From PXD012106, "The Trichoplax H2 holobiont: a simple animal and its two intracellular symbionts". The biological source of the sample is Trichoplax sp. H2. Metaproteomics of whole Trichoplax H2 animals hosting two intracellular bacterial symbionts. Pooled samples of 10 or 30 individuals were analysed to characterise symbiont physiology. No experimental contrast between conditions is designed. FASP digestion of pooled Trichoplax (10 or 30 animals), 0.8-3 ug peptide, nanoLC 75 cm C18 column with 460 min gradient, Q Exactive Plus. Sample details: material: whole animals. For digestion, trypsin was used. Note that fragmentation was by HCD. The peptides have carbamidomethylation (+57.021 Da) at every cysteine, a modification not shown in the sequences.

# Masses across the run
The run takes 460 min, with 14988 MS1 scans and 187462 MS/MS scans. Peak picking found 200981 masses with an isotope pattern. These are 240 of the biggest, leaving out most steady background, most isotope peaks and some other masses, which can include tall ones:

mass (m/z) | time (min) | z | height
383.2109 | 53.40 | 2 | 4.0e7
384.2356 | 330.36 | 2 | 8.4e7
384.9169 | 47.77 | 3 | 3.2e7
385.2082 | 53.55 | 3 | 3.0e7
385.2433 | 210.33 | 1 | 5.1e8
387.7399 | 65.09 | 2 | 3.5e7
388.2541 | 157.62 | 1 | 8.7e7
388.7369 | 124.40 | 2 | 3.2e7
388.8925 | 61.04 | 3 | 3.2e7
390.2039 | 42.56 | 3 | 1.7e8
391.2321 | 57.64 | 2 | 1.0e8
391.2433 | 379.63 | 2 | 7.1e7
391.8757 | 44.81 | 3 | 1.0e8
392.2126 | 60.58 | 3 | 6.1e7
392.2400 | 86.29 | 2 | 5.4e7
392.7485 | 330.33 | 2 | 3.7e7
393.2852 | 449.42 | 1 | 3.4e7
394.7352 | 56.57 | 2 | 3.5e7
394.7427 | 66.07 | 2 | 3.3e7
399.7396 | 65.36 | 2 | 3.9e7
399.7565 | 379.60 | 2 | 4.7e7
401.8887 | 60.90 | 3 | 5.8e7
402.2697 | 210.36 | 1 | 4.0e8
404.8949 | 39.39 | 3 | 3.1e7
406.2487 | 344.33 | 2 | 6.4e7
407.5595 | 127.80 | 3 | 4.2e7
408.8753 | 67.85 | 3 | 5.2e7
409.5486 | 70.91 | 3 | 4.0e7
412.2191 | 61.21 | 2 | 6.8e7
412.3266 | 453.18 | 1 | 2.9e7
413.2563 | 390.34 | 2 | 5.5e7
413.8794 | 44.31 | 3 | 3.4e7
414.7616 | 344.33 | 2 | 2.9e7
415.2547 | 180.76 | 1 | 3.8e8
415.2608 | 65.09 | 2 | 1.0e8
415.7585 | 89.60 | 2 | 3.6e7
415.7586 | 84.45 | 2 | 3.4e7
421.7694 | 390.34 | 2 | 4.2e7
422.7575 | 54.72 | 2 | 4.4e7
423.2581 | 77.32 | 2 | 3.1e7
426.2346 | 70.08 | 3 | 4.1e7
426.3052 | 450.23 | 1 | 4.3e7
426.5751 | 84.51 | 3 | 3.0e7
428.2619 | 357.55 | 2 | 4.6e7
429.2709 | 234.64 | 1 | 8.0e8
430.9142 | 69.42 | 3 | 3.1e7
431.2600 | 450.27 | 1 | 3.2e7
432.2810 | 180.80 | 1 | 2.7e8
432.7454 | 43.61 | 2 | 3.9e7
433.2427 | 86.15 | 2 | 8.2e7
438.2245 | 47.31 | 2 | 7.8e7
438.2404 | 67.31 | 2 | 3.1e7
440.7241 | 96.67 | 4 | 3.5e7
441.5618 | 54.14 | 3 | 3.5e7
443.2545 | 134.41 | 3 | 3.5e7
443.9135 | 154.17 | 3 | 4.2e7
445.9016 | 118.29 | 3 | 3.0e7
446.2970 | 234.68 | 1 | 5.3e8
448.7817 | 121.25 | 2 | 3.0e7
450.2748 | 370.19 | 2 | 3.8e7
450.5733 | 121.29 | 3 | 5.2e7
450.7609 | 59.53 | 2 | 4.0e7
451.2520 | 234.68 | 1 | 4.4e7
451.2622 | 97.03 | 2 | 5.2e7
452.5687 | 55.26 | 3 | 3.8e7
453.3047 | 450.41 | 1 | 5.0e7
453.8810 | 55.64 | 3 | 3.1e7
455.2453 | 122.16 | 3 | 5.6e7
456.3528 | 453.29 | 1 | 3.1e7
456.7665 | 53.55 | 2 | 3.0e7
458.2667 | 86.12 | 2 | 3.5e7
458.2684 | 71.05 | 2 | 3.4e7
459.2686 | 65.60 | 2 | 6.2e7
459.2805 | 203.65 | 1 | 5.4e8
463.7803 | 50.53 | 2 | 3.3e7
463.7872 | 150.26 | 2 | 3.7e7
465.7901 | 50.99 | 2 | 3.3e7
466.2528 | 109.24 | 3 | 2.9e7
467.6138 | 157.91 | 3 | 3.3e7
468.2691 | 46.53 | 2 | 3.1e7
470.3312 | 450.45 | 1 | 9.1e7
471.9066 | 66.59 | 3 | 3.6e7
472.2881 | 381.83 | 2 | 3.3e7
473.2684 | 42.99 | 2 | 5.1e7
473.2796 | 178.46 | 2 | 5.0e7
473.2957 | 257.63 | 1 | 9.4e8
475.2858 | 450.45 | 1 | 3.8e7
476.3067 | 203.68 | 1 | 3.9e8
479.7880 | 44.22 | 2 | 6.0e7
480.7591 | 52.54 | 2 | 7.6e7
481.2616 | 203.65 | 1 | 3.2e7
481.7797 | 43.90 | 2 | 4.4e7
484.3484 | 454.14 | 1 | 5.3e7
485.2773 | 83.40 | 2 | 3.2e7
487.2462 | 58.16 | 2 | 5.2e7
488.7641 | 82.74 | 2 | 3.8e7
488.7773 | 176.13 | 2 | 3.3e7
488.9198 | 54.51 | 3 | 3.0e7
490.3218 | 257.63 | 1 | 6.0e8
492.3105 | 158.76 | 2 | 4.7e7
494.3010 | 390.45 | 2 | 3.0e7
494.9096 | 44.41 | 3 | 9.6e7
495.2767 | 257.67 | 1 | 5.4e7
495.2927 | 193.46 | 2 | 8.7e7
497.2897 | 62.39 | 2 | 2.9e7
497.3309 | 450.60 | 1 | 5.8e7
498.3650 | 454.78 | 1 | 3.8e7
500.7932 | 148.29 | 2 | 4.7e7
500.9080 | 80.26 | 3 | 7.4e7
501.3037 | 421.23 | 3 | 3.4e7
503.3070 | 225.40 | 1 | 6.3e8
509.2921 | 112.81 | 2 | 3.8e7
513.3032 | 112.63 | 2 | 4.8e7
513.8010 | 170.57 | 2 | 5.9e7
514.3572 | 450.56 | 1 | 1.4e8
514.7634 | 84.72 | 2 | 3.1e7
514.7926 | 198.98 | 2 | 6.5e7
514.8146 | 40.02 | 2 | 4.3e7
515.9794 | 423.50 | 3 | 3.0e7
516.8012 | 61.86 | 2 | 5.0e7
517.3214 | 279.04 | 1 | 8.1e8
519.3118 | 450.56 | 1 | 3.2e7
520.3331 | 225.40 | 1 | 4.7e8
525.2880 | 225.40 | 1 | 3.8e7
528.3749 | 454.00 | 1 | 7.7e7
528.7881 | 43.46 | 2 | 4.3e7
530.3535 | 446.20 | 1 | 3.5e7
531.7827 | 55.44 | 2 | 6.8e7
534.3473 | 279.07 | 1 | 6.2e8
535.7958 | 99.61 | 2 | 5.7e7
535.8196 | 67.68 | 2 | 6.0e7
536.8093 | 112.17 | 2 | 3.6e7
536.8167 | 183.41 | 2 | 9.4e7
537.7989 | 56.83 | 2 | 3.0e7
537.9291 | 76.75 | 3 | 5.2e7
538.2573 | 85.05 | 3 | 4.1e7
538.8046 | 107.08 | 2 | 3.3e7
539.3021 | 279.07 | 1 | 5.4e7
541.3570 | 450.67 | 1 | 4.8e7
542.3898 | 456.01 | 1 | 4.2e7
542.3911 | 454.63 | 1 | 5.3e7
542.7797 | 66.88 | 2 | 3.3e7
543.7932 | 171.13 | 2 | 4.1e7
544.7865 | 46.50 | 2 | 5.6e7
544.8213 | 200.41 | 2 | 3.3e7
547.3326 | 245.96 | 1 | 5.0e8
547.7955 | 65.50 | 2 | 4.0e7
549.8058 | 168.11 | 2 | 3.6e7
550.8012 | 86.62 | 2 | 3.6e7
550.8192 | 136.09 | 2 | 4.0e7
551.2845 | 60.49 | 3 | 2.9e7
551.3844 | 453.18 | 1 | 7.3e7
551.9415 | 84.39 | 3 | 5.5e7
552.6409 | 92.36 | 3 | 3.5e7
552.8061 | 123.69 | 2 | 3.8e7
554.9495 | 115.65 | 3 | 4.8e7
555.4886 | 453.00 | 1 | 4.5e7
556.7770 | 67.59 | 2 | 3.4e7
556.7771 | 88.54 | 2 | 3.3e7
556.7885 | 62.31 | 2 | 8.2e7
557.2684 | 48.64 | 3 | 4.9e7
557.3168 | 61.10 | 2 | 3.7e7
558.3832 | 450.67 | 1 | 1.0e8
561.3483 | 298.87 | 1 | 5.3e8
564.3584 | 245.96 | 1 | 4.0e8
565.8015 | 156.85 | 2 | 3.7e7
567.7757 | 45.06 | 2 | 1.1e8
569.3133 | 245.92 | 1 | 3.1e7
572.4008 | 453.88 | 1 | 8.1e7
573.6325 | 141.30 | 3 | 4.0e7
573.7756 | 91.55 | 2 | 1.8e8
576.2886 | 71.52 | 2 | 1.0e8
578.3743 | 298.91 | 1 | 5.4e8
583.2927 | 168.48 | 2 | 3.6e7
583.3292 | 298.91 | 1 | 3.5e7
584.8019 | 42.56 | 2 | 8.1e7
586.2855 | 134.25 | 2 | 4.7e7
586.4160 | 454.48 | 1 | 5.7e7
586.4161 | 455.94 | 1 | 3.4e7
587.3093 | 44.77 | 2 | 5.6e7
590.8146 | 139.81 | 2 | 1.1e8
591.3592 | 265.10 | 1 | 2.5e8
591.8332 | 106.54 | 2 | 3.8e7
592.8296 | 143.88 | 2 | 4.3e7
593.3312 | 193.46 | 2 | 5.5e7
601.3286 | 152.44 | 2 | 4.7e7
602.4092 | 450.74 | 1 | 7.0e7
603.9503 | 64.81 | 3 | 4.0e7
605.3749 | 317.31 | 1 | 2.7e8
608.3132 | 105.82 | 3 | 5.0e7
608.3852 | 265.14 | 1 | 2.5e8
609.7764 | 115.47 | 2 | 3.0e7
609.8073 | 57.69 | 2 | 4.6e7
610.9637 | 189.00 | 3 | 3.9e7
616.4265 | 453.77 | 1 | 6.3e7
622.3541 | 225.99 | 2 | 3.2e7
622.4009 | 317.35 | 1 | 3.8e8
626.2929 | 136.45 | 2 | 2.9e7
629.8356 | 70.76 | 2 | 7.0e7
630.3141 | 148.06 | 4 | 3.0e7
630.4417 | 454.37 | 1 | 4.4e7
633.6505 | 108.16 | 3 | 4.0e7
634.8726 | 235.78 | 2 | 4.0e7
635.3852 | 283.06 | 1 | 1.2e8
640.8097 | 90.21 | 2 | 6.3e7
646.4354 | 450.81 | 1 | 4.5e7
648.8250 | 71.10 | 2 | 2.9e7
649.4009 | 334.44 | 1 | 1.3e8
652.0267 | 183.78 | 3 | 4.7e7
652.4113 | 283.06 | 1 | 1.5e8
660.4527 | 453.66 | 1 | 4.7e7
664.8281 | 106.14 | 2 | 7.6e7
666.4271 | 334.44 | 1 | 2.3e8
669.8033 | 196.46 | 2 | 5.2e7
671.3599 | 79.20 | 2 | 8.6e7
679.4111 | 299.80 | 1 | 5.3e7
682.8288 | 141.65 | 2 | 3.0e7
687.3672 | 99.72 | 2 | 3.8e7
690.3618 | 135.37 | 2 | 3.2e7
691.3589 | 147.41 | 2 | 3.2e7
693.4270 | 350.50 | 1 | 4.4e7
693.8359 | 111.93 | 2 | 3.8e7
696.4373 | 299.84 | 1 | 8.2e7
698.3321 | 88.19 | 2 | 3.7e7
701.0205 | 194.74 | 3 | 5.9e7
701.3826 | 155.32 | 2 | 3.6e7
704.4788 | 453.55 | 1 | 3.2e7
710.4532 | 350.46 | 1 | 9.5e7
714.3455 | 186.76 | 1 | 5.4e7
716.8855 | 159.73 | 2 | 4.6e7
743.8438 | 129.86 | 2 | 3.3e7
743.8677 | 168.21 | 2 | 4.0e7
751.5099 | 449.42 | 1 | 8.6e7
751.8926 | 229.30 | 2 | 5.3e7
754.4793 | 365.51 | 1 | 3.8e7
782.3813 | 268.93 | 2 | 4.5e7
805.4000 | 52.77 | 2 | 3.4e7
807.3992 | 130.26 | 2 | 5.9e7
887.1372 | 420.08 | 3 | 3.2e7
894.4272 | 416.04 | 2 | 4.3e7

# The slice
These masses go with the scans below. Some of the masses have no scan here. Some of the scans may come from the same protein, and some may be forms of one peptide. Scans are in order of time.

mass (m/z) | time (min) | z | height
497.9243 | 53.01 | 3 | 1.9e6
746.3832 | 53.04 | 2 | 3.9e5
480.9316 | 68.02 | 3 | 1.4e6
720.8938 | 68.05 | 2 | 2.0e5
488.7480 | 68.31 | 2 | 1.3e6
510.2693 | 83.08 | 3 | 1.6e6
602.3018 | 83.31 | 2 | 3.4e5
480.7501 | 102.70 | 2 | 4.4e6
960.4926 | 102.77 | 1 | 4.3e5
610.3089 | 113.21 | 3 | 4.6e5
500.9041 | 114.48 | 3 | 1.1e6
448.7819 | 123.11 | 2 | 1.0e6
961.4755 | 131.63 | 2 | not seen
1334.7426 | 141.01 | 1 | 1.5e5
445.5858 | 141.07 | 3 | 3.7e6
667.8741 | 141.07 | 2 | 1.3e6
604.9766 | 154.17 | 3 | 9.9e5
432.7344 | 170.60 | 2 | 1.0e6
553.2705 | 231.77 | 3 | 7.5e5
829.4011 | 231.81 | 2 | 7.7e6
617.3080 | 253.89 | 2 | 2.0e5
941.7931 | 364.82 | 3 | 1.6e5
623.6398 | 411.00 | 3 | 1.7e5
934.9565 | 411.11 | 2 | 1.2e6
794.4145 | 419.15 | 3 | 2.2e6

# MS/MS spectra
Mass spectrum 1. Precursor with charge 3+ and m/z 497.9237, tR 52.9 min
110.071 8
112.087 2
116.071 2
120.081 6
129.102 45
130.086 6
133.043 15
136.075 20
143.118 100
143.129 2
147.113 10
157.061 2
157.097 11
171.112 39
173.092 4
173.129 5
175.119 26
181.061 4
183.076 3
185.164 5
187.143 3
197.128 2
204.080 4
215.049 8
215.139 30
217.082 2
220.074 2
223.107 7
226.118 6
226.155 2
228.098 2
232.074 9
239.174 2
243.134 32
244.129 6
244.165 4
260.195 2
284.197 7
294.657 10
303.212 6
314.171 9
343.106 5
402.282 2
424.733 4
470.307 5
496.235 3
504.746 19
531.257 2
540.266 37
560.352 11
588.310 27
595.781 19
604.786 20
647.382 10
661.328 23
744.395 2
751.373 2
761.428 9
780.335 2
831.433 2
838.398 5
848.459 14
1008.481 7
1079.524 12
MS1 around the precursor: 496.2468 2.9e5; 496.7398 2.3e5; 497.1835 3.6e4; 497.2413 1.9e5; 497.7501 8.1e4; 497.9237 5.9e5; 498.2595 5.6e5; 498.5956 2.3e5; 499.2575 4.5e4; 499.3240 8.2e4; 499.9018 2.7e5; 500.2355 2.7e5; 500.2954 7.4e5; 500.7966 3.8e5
Assignment: AVLEACSNSGTVKR
How sure: 99%
Assignments: Imm-R-NH3 (112.087); Imm-C(cam) (133.043); a2+ (143.118); b2+ (171.112); y1+ (175.119); int AC-CO (204.080); int LE-CO (215.139); int AC (232.074); int LE (243.134); b3+ (284.197); y2+ (303.212); int LEA (314.171); y3+ (402.282); y8++ (424.733); y9-NH3++ (496.235); y9++ (504.746); y10-H2O++ (531.257); y10++ (540.266); y5+ (560.352); y11-H2O++ (595.781); y11++ (604.786); y6+ (647.382); y12++ (661.328); y7-NH3+ (744.395); y7+ (761.428); y8-NH3+ (831.433); y8+ (848.459); y9+ (1008.481); y10+ (1079.524)

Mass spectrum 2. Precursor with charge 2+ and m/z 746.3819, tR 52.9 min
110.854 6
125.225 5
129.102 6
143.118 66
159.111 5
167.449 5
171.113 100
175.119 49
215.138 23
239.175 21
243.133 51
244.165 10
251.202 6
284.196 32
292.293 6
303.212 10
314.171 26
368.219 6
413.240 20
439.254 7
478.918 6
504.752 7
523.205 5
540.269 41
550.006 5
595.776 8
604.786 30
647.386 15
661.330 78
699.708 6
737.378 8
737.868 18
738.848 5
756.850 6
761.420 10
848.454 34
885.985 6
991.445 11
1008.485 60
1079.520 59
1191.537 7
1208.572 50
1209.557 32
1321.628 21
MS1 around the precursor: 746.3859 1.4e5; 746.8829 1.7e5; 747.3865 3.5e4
Same neutral mass as scan 1, in a different charge state and at about the same time. Shared peaks include that scan's y7+, y8+, y9+, y9++, y10+, y10++, y11++ and y12++.
Assignment: AVLEACSNSGTVKR
How sure: 99%
Assignments: a2+ (143.118); b2+ (171.113); y1+ (175.119); int LE-CO (215.138); int LE (243.133); b3+ (284.196); y2+ (303.212); int LEA (314.171); b4+ (413.240); y9++ (504.752); y10++ (540.269); y11-H2O++ (595.776); y11++ (604.786); y6+ (647.386); y12++ (661.330); p-H2O++ (737.378); p-NH3++ (737.868); y7+ (761.420); y8+ (848.454); y9-NH3+ (991.445); y9+ (1008.485); y10+ (1079.520); y11-NH3+ (1191.537); y11+ (1208.572); y12+ (1321.628)

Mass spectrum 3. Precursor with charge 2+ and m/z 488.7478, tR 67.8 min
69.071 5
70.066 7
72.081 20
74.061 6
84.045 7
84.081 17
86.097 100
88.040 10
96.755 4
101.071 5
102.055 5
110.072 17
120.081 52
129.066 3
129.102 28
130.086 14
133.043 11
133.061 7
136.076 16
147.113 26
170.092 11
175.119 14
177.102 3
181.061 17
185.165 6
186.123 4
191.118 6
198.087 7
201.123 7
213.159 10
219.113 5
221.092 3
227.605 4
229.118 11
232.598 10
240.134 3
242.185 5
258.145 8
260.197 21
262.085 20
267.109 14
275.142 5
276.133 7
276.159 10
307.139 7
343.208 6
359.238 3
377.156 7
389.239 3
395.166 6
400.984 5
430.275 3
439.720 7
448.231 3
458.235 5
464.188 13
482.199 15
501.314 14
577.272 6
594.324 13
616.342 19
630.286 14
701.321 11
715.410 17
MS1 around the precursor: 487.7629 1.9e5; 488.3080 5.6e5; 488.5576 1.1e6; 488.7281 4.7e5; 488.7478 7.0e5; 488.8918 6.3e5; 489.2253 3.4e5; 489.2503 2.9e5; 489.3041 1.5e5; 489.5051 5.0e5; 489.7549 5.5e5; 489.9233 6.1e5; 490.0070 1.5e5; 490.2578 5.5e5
Assignment: NM[+15.9949]VDAAAIR
How sure: 99%
Assignments: Imm-V (72.081); Imm-L/I (86.097); Imm-D (88.040); y1+ (175.119); b2-CH4SO+ (198.087); b2+ (262.085); y3+ (359.238); y4+ (430.275); y5+ (501.314); y6+ (616.342); y7+ (715.410)

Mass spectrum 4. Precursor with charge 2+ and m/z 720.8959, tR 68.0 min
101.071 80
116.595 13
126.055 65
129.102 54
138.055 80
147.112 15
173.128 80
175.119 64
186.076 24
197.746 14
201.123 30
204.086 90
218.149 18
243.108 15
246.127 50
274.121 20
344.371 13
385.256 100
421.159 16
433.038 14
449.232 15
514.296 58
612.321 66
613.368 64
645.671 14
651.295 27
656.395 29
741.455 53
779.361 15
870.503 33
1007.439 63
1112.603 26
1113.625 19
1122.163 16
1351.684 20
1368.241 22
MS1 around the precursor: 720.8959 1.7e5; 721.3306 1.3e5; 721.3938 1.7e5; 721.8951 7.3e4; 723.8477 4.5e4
Assignment: SLQNQEKVEPLR
How sure: 99%
Assignments: Imm-Q (101.071); a2+ (173.128); y1+ (175.119); b2+ (201.123); int QN (243.108); y3+ (385.256); y4+ (514.296); y10-NH3++ (612.321); y5+ (613.368); y6+ (741.455); y7+ (870.503); y9+ (1112.603)

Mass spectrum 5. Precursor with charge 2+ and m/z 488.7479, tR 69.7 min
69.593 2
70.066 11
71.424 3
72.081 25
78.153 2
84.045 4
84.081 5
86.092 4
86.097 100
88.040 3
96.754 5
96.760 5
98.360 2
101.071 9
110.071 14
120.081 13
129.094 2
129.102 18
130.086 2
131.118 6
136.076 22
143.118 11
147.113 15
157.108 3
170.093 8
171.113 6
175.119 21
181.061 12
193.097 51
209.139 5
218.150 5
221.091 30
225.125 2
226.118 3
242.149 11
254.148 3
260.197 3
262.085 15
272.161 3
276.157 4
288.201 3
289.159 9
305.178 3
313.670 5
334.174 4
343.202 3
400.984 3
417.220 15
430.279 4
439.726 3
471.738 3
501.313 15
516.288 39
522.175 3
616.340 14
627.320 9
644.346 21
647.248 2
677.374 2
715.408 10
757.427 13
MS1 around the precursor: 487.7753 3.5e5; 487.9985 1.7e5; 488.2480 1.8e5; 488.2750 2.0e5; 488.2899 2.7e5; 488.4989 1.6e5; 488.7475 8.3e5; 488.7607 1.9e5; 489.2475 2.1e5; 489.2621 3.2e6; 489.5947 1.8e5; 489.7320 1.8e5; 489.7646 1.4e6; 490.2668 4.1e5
Same precursor as scan 3, but 2 min later. Recurring here: that scan's b2+, y1+, y4+, y5+, y6+ and y7+.
Assignment: NM[+15.9949]VDAAAIR
How sure: 99%
Assignments: Imm-V (72.081); Imm-L/I (86.097); Imm-D (88.040); y1-H2O+ (157.108); y1+ (175.119); b2+ (262.085); y2+ (288.201); y4+ (430.279); y5+ (501.313); y6+ (616.340); y7+ (715.408)
Probably mixed in: GYLQVQNR [z=2] - b2+ (221.091); y2+ (289.159); b3+ (334.174); y3+ (417.220); y4+ (516.288); y5+ (644.346); y6+ (757.427)

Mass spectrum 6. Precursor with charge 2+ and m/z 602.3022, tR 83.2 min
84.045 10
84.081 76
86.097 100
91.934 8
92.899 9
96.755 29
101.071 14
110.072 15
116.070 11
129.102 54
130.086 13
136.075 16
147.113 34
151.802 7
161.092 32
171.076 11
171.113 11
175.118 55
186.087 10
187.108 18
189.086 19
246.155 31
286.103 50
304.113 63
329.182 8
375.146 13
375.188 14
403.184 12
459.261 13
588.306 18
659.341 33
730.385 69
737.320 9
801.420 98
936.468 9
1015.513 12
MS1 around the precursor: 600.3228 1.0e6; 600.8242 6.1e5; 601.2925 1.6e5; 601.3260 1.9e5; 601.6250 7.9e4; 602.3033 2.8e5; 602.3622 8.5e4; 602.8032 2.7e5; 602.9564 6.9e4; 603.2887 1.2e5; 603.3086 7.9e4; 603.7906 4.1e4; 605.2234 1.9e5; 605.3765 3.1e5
Assignment: TSDVAAAENIGR
How sure: 99%
Assignments: Imm-E-H2O (84.045); Imm-L/I (86.097); a2+ (161.092); b2-H2O+ (171.076); int VA (171.113); y1+ (175.118); b2+ (189.086); b3-H2O+ (286.103); b3+ (304.113); a4+ (375.188); b4+ (403.184); y4+ (459.261); y5+ (588.306); y6+ (659.341); y7+ (730.385); y8+ (801.420); y10+ (1015.513)

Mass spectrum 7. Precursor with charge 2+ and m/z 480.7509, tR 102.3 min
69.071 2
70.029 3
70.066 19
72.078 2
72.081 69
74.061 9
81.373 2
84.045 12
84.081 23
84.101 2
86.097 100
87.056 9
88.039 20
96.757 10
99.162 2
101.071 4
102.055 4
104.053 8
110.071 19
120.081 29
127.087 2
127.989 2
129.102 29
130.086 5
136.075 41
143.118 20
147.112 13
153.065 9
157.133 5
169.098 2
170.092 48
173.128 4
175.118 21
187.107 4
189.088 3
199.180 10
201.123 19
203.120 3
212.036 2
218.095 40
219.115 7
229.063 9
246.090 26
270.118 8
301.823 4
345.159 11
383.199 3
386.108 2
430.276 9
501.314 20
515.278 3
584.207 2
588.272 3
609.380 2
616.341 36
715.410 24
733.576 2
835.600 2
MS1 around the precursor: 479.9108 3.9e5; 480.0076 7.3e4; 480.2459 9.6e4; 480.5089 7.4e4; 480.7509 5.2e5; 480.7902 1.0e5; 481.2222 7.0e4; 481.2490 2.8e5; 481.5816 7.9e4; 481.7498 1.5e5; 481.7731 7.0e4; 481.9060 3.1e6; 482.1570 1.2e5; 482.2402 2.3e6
Relative to scan 3, the neutral mass is about 15.99 Da lighter. Shared peaks include that scan's y1+, y4+, y5+, y6+ and y7+. Shifted by that mass: scan 3's b2+ to 246.090.
Assignment: NMVDAAAIR
How sure: 99%
Assignments: Imm-V (72.081); Imm-L/I (86.097); a1+ (87.056); Imm-D (88.039); Imm-M (104.053); y1+ (175.118); a2+ (218.095); b2-NH3+ (229.063); b2+ (246.090); b3+ (345.159); y4+ (430.276); y5+ (501.314); y6+ (616.341); y7+ (715.410)

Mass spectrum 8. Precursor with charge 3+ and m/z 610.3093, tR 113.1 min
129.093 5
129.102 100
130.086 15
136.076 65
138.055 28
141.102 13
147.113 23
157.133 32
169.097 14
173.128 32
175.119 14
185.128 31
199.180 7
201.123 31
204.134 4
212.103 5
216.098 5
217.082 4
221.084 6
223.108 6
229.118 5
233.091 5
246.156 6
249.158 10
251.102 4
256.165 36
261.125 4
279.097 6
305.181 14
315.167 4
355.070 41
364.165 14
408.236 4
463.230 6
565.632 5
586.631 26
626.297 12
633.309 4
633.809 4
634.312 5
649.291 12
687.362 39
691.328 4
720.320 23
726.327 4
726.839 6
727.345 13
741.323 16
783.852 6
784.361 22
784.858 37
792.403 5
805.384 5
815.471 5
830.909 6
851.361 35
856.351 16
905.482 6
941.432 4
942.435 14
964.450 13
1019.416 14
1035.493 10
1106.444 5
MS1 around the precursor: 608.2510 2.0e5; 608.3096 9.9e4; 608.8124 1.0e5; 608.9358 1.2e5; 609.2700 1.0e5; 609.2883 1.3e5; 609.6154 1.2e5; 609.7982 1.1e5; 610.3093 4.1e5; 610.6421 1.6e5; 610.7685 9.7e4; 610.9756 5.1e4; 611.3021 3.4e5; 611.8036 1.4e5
Assignment: APNNEM[+15.9949]DLIKPAVDGTK
How sure: 90%
Assignments: y1-H2O+ (129.102); y1-NH3+ (130.086); a2+ (141.102); y1+ (147.113); b2+ (169.097); y3+ (305.181); y8++ (408.236); y16+++ (586.631); y7+ (687.362); y8+ (815.471); y15++ (830.909)

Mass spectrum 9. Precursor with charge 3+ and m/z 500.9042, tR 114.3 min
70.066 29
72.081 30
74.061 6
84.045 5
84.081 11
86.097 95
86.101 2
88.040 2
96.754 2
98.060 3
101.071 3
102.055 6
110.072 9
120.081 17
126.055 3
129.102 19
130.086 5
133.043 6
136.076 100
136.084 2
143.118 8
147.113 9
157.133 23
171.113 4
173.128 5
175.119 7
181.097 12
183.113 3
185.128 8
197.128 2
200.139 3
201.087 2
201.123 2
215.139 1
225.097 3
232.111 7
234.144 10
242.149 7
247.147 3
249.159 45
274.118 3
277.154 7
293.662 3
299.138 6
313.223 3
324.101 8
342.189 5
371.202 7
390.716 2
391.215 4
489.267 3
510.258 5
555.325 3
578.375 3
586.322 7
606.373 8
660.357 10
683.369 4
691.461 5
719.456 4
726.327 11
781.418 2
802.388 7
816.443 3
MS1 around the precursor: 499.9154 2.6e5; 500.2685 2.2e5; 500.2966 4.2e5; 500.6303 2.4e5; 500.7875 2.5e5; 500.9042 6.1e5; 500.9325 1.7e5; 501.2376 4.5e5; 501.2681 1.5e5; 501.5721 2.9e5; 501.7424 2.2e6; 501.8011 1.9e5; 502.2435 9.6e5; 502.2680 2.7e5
Assignment: LYYCVSCAIHSK
How sure: 99%
Assignments: Imm-V (72.081); y1++ (74.061); Imm-K-NH3 (84.081); Imm-L/I (86.097); Imm-H (110.072); y1-H2O+ (129.102); y1-NH3+ (130.086); Imm-C(cam) (133.043); Imm-Y (136.076); y1+ (147.113); int AI-CO (157.133); int AI (185.128); int HS (225.097); y2+ (234.144); a2+ (249.159); b2+ (277.154); int YC (324.101); y3+ (371.202); y5+ (555.325); y7+ (802.388)

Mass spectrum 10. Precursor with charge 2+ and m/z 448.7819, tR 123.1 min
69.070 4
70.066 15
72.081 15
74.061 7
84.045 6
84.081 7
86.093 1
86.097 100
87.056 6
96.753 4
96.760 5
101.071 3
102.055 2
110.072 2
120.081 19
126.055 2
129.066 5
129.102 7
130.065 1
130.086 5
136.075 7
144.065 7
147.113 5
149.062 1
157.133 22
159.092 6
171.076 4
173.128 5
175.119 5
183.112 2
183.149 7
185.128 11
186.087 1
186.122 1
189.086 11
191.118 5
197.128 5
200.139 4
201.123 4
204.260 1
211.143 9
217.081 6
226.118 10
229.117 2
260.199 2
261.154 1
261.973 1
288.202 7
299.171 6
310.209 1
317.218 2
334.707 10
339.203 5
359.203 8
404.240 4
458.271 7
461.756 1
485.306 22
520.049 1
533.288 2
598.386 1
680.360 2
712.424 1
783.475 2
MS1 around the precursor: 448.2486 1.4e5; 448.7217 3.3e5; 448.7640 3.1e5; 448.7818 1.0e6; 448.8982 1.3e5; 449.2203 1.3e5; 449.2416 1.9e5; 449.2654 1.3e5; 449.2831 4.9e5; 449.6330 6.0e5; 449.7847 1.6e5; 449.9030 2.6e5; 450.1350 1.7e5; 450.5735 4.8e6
Assignment: IANIPQIK
How sure: 99%
Assignments: Imm-P (70.066); Imm-Q-NH3 (84.045); Imm-K-NH3 (84.081); Imm-L/I (86.097); Imm-N (87.056); Imm-Q (101.071); y1-H2O+ (129.102); y1-NH3+ (130.086); y1+ (147.113); a2+ (157.133); int IP-CO (183.149); b2+ (185.128); int AN (186.087); int IP (211.143); int PQ (226.118); y2+ (260.199); b3+ (299.171); int IPQ (339.203); y4+ (485.306); y5+ (598.386); y6+ (712.424); y7+ (783.475)

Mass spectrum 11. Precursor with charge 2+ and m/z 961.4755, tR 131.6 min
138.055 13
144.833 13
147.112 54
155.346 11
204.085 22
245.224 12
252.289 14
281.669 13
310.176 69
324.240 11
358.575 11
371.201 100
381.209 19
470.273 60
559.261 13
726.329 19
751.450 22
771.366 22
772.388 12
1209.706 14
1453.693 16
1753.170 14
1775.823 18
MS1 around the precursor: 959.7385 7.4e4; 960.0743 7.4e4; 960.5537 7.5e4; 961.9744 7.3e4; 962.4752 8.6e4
Assignment: unknown

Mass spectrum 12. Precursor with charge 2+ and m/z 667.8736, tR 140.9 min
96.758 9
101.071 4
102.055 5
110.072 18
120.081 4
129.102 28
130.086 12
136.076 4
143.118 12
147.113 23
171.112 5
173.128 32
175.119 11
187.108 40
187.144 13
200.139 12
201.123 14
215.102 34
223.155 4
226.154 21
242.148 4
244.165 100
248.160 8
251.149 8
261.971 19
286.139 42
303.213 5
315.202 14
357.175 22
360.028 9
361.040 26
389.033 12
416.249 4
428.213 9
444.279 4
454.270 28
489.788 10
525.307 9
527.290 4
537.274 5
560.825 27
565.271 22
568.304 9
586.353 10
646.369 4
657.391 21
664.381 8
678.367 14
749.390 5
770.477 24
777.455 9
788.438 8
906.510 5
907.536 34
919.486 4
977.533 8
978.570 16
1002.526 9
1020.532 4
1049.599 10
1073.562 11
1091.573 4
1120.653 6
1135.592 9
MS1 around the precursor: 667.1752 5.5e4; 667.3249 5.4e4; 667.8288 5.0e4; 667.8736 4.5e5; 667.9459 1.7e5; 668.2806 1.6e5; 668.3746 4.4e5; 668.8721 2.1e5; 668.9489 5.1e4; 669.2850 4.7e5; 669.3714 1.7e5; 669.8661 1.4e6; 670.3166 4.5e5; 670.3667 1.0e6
Assignment: DVAAAHIAGLTAPK
How sure: 99%
Assignments: Imm-H (110.072); y1-H2O+ (129.102); y1-NH3+ (130.086); int VA-CO (143.118); y1+ (147.113); int VA (171.112); a2+ (187.108); b2+ (215.102); int HI-CO (223.155); y2-H2O+ (226.154); int VAA (242.148); y2+ (244.165); int HI (251.149); b3+ (286.139); y3+ (315.202); b4+ (357.175); y4+ (416.249); b5+ (428.213); y9++ (454.270); y10++ (489.788); y11++ (525.307); a6+ (537.274); y12++ (560.825); b6+ (565.271); y6+ (586.353); y7+ (657.391); b8+ (749.390); y8+ (770.477); y9+ (907.536); b10+ (919.486); y10+ (978.570); b11-H2O+ (1002.526); b11+ (1020.532); y11+ (1049.599); b12-H2O+ (1073.562); b12+ (1091.573); y12+ (1120.653)

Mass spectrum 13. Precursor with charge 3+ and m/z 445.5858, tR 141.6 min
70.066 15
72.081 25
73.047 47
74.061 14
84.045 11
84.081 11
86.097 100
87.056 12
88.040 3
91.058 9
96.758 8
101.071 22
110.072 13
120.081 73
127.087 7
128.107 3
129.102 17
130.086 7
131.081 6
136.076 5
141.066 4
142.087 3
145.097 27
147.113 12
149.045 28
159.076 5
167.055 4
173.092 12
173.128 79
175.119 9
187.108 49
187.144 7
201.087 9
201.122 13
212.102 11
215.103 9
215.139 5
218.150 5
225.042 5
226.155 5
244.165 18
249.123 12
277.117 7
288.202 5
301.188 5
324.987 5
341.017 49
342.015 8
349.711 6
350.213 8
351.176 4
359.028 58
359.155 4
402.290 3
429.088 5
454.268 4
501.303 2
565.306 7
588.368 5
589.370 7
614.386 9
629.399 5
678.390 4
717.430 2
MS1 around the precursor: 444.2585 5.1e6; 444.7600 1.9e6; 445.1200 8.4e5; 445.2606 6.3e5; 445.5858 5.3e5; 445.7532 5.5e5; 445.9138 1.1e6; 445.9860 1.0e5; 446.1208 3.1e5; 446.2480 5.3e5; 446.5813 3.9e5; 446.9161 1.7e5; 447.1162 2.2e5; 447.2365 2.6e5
Same neutral mass as scan 12, at another charge. Shared peaks include scan 12's b2+, y1+, y2+ and y9++.
Assignment: DVAAAHIAGLTAPK
How sure: 85%
Other possibilities: another sequence or form, 15%
Assignments: Imm-P (70.066); Imm-V (72.081); y1++ (74.061); Imm-K-NH3 (84.081); Imm-L/I (86.097); a1+ (88.040); Imm-H (110.072); y1-H2O+ (129.102); y1-NH3+ (130.086); y1+ (147.113); a2+ (187.108); b2+ (215.103); y2-H2O+ (226.155); y2+ (244.165); int AAAH (351.176); y9++ (454.268)

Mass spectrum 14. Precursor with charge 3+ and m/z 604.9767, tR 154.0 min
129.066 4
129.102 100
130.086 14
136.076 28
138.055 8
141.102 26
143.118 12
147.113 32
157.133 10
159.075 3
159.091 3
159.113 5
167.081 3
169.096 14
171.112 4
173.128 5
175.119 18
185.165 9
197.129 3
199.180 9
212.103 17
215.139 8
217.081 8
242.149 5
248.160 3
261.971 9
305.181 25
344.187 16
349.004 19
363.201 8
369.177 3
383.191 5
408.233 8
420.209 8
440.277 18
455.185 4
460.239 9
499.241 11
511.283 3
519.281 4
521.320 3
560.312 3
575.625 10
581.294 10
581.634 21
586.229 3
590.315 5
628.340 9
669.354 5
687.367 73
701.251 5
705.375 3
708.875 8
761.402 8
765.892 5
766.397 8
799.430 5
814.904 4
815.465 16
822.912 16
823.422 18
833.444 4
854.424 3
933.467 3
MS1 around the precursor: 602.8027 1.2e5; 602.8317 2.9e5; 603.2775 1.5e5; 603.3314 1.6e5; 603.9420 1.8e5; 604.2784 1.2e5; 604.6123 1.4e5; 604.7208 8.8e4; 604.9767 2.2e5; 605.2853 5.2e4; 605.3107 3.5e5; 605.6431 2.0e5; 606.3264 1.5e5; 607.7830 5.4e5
Relative to scan 8, the neutral mass is about 16.00 Da lighter. Shared peaks include that scan's b2+, y1+, y3+, y7+, y8+ and y8++. Moved by the same mass, divided by the ion's charge: that scan's y15++ to 822.912, y16+++ to 581.294.
Assignment: APNNEMDLIKPAVDGTK
How sure: 99%
Assignments: y1-H2O+ (129.102); y1-NH3+ (130.086); a2+ (141.102); y1+ (147.113); b2+ (169.096); y2+ (248.160); y3+ (305.181); y7++ (344.187); int PAVD (383.191); y8++ (408.233); y4+ (420.209); int PNNE (455.185); y5+ (519.281); y10++ (521.320); y16+++ (581.294); int PNNEM (586.229); y6+ (590.315); y7-H2O+ (669.354); y7+ (687.367); int PNNEMD (701.251); y13++ (708.875); y14++ (765.892); y14++ isotope (766.397); y8+ (815.465); y15++ (822.912)

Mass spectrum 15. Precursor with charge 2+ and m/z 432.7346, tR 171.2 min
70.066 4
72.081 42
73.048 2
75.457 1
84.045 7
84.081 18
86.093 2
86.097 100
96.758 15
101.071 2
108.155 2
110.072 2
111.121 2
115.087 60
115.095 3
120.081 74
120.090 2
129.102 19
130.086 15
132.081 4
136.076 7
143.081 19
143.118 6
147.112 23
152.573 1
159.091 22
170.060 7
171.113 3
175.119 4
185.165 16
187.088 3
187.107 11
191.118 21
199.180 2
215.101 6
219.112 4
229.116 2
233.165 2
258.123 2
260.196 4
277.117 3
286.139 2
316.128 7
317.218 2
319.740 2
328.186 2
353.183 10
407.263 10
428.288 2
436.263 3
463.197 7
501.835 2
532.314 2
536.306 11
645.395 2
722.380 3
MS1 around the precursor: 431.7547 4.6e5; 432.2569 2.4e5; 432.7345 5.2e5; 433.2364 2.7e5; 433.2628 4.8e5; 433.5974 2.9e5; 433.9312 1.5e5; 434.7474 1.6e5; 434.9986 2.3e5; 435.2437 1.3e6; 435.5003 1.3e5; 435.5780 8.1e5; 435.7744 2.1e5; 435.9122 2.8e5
Assignment: AAWEFIK
How sure: 98%
Assignments: Imm-E-H2O (84.045); Imm-K-NH3 (84.081); Imm-L/I (86.097); a2+ (115.087); Imm-F (120.081); y1-H2O+ (129.102); y1-NH3+ (130.086); b2+ (143.081); y1+ (147.112); Imm-W (159.091); int AW (258.123); y2+ (260.196); int EF (277.117); int WE (316.128); y5-NH3++ (353.183); y3+ (407.263); int WEF (463.197); y4+ (536.306); y5+ (722.380)

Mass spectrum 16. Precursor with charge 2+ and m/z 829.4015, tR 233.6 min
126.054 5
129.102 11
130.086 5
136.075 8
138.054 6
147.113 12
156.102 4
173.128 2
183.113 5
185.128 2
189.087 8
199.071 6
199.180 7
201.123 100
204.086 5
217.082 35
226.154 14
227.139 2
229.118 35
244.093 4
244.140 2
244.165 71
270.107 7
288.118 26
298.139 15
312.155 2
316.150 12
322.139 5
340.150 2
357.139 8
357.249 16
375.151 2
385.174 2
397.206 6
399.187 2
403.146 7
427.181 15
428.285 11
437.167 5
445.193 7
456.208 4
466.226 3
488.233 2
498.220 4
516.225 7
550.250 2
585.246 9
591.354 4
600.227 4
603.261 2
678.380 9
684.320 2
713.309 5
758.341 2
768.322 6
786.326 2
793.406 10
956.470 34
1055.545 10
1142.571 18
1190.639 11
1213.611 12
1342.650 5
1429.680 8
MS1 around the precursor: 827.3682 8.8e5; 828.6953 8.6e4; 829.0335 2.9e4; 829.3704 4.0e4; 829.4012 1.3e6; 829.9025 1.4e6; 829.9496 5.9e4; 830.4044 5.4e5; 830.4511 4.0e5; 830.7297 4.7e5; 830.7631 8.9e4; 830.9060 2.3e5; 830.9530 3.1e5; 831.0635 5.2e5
Assignment: DISEASVYDSYALPK
How sure: 99%
Assignments: y1-H2O+ (129.102); y1-NH3+ (130.086); Imm-Y (136.075); y1+ (147.113); int AL (185.128); int SE-CO (189.087); int SE-H2O (199.071); a2+ (201.123); int SE (217.082); y2-H2O+ (226.154); y2-NH3+ (227.139); b2+ (229.118); y2+ (244.165); int SEA-H2O (270.107); int SEA (288.118); b3-H2O+ (298.139); b3+ (316.150); int SYA (322.139); y3+ (357.249); int SEAS (375.151); y7++ (397.206); b4-H2O+ (427.181); y4+ (428.285); int DSYA (437.167); b4+ (445.193); a5+ (488.233); b5-H2O+ (498.220); b5+ (516.225); b6-H2O+ (585.246); y5+ (591.354); b6+ (603.261); y6+ (678.380); b7-H2O+ (684.320); y7+ (793.406); y8+ (956.470); y9+ (1055.545); y10+ (1142.571); y11+ (1213.611); y12+ (1342.650); y13+ (1429.680)

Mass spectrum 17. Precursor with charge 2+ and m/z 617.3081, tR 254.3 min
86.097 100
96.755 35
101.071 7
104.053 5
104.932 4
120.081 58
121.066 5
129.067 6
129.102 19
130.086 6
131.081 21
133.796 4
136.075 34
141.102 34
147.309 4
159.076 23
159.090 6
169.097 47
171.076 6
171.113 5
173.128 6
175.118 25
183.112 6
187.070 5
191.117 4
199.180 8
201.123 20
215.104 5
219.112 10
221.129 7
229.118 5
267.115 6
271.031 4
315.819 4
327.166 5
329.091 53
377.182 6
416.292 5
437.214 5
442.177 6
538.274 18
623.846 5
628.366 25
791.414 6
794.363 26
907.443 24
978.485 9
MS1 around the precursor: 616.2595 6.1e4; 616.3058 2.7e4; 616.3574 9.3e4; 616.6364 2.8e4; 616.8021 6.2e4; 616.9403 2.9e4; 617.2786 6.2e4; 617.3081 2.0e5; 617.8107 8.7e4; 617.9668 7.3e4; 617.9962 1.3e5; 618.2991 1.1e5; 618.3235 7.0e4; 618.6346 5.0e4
Assignment: SAPALDELFDR
How sure: 99%
Assignments: Imm-L/I (86.097); Imm-F (120.081); a2+ (131.081); int AP-CO (141.102); b2+ (159.076); int AP (169.097); y1+ (175.118); int LD-CO (201.123); int LD (229.118); b4+ (327.166); y3+ (437.214); y9++ (538.274); y6+ (794.363); y7+ (907.443); y8+ (978.485)

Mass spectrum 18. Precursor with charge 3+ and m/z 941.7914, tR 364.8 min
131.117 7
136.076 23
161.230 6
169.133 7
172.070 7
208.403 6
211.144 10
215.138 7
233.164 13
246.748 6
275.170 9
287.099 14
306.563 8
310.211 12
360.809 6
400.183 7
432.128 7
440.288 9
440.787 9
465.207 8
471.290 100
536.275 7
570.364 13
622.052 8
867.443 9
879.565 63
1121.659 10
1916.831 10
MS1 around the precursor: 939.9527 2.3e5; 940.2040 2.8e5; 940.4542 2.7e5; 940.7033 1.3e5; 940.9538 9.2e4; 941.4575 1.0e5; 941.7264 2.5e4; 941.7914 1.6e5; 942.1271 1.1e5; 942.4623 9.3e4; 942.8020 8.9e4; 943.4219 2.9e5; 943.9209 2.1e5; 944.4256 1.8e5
Assignment: unassigned

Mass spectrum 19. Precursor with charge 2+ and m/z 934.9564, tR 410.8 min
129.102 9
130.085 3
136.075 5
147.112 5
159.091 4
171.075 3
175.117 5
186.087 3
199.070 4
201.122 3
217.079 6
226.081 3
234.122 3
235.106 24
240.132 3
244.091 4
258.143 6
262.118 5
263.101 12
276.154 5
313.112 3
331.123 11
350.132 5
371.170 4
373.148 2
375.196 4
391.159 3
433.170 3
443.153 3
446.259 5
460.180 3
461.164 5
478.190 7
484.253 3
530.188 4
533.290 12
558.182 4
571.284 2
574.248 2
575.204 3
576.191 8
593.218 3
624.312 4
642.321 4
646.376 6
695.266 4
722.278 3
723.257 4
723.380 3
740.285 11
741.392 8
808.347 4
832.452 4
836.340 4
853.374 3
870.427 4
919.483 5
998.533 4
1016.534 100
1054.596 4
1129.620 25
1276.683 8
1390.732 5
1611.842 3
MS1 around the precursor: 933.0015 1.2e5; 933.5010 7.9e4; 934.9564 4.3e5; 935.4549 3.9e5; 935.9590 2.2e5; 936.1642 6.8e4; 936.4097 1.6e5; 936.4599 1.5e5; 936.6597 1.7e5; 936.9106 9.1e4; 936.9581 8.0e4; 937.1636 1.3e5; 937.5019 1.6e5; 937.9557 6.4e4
Assignment: DFSENFLPSWLSAVEK
How sure: 99%
Assignments: y1-H2O+ (129.102); y1-NH3+ (130.085); y1+ (147.112); Imm-W (159.091); int SE-H2O (199.070); int LS (201.122); int SE (217.079); int EN-H2O (226.081); int NF-CO (234.122); a2+ (235.106); int EN (244.091); y2-H2O+ (258.143); int NF (262.118); b2+ (263.101); y2+ (276.154); int SEN-H2O (313.112); int SEN (331.123); b3+ (350.132); int PSW (371.170); int ENF-H2O (373.148); int ENF (391.159); y4+ (446.259); b4-H2O+ (461.164); int FSEN (478.190); int LPSW (484.253); y5+ (533.290); int PSWLS (571.284); b5-H2O+ (575.204); b5-NH3+ (576.191); b5+ (593.218); int PSWLSA (642.321); y6+ (646.376); b6-H2O+ (722.278); b6-NH3+ (723.257); b6+ (740.285); y7+ (832.452); b7-NH3+ (836.340); b7+ (853.374); y8+ (919.483); y9-H2O+ (998.533); y9+ (1016.534); y10+ (1129.620); y11+ (1276.683); y12+ (1390.732)

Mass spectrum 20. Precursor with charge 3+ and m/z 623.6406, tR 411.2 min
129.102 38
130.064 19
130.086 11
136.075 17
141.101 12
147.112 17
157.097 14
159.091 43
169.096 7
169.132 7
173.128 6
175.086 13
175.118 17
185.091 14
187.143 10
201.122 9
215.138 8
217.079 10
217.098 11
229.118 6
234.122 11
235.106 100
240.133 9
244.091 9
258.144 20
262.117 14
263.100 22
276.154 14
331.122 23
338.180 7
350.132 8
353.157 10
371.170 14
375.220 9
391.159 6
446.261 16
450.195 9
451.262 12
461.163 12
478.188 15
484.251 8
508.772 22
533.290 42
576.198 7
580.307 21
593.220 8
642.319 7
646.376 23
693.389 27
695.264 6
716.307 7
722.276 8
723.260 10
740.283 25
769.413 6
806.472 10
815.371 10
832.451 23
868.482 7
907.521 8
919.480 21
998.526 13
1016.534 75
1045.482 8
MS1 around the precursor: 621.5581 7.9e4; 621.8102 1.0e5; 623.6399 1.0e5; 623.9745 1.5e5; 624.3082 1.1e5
Same neutral mass as scan 19, in a different charge state and at about the same time. Shared peaks include that scan's y1+, y2+, y4+, y5+, y6+, y7+, y8+ and y9+.
Assignment: DFSENFLPSWLSAVEK
How sure: 99%
Assignments: y1-H2O+ (129.102); y1-NH3+ (130.086); y1+ (147.112); int PS-CO (157.097); Imm-W (159.091); int LS-CO (173.128); int PS (185.091); int LS (201.122); int SE (217.079); int VE (229.118); int NF-CO (234.122); a2+ (235.106); int EN (244.091); y2-H2O+ (258.144); int NF (262.117); b2+ (263.100); y2+ (276.154); int SEN (331.122); b3+ (350.132); int PSW-H2O (353.157); int PSW (371.170); y3+ (375.220); int ENF (391.159); y4+ (446.261); b4-H2O+ (461.163); int FSEN (478.188); int LPSW (484.251); y9++ (508.772); y5+ (533.290); b5-NH3+ (576.198); b5+ (593.220); int PSWLSA (642.319); y6+ (646.376); b6-H2O+ (722.276); b6-NH3+ (723.260); b6+ (740.283); y7+ (832.451); y8+ (919.480); y9-H2O+ (998.526); y9+ (1016.534)

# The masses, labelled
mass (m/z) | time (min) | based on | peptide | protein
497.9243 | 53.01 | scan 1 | AVLEACSNSGTVKR | NAD-dependent epimerase/dehydratase domain-containing protein (B3RM42)
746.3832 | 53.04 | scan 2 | AVLEACSNSGTVKR | NAD-dependent epimerase/dehydratase domain-containing protein (B3RM42)
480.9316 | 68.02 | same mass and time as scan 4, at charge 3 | SLQNQEKVEPLR | NAD-dependent epimerase/dehydratase domain-containing protein (B3RM42)
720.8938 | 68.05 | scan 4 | SLQNQEKVEPLR | NAD-dependent epimerase/dehydratase domain-containing protein (B3RM42)
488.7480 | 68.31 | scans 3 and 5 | NM[+15.9949]VDAAAIR | 40S ribosomal protein S26 (B3RMR3)
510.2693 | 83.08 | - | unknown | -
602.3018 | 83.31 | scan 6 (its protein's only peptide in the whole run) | TSDVAAAENIGR | Large ribosomal subunit protein uL18m (B3S4D0) (rests on one peptide)
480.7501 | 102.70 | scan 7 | NMVDAAAIR | 40S ribosomal protein S26 (B3RMR3)
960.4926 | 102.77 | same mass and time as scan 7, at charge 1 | NMVDAAAIR | 40S ribosomal protein S26 (B3RMR3)
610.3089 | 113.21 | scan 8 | APNNEM[+15.9949]DLIKPAVDGTK | NAD-dependent epimerase/dehydratase domain-containing protein (B3RM42)
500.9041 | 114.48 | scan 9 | LYYCVSCAIHSK | 40S ribosomal protein S26 (B3RMR3)
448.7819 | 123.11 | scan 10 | IANIPQIK | Uncharacterized protein (B3SEC6)
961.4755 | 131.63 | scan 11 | unknown | -
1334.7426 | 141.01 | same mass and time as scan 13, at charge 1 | DVAAAHIAGLTAPK | NAD-dependent epimerase/dehydratase domain-containing protein (B3RM42)
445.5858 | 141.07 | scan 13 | DVAAAHIAGLTAPK | NAD-dependent epimerase/dehydratase domain-containing protein (B3RM42)
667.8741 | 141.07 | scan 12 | DVAAAHIAGLTAPK | NAD-dependent epimerase/dehydratase domain-containing protein (B3RM42)
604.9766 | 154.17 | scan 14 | APNNEMDLIKPAVDGTK | NAD-dependent epimerase/dehydratase domain-containing protein (B3RM42)
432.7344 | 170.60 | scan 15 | AAWEFIK | NAD-dependent epimerase/dehydratase domain-containing protein (B3RM42)
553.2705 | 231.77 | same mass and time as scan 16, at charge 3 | DISEASVYDSYALPK | 40S ribosomal protein S26 (B3RMR3)
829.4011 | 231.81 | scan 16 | DISEASVYDSYALPK | 40S ribosomal protein S26 (B3RMR3)
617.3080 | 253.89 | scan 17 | SAPALDELFDR | Uncharacterized protein (B3SEC6)
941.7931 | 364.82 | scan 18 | unknown | -
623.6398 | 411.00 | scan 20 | DFSENFLPSWLSAVEK | Uncharacterized protein (B3SEC6)
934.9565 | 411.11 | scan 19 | DFSENFLPSWLSAVEK | Uncharacterized protein (B3SEC6)
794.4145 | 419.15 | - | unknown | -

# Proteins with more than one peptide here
- Scans 1, 2, 4, 8, 12, 13, 14 and 15: 5 peptides of NAD-dependent epimerase/dehydratase domain-containing protein (TRIADDRAFT_52229, B3RM42, Trichoplax adhaerens). These scans cover residues 41-52, 96-126, 172-178 and 235-248 of its 357 residues.
- Scans 3, 5, 7, 9 and 16: 3 peptides of 40S ribosomal protein S26 (TRIADDRAFT_37138, B3RMR3, Trichoplax adhaerens). These scans cover residues 43-66 and 71-82 of its 116 residues.
- Scans 10, 17, 19 and 20: 3 peptides of Uncharacterized protein (TRIADDRAFT_34448, B3SEC6, Trichoplax adhaerens). These scans cover residues 122-137 and 179-197 of its 208 residues.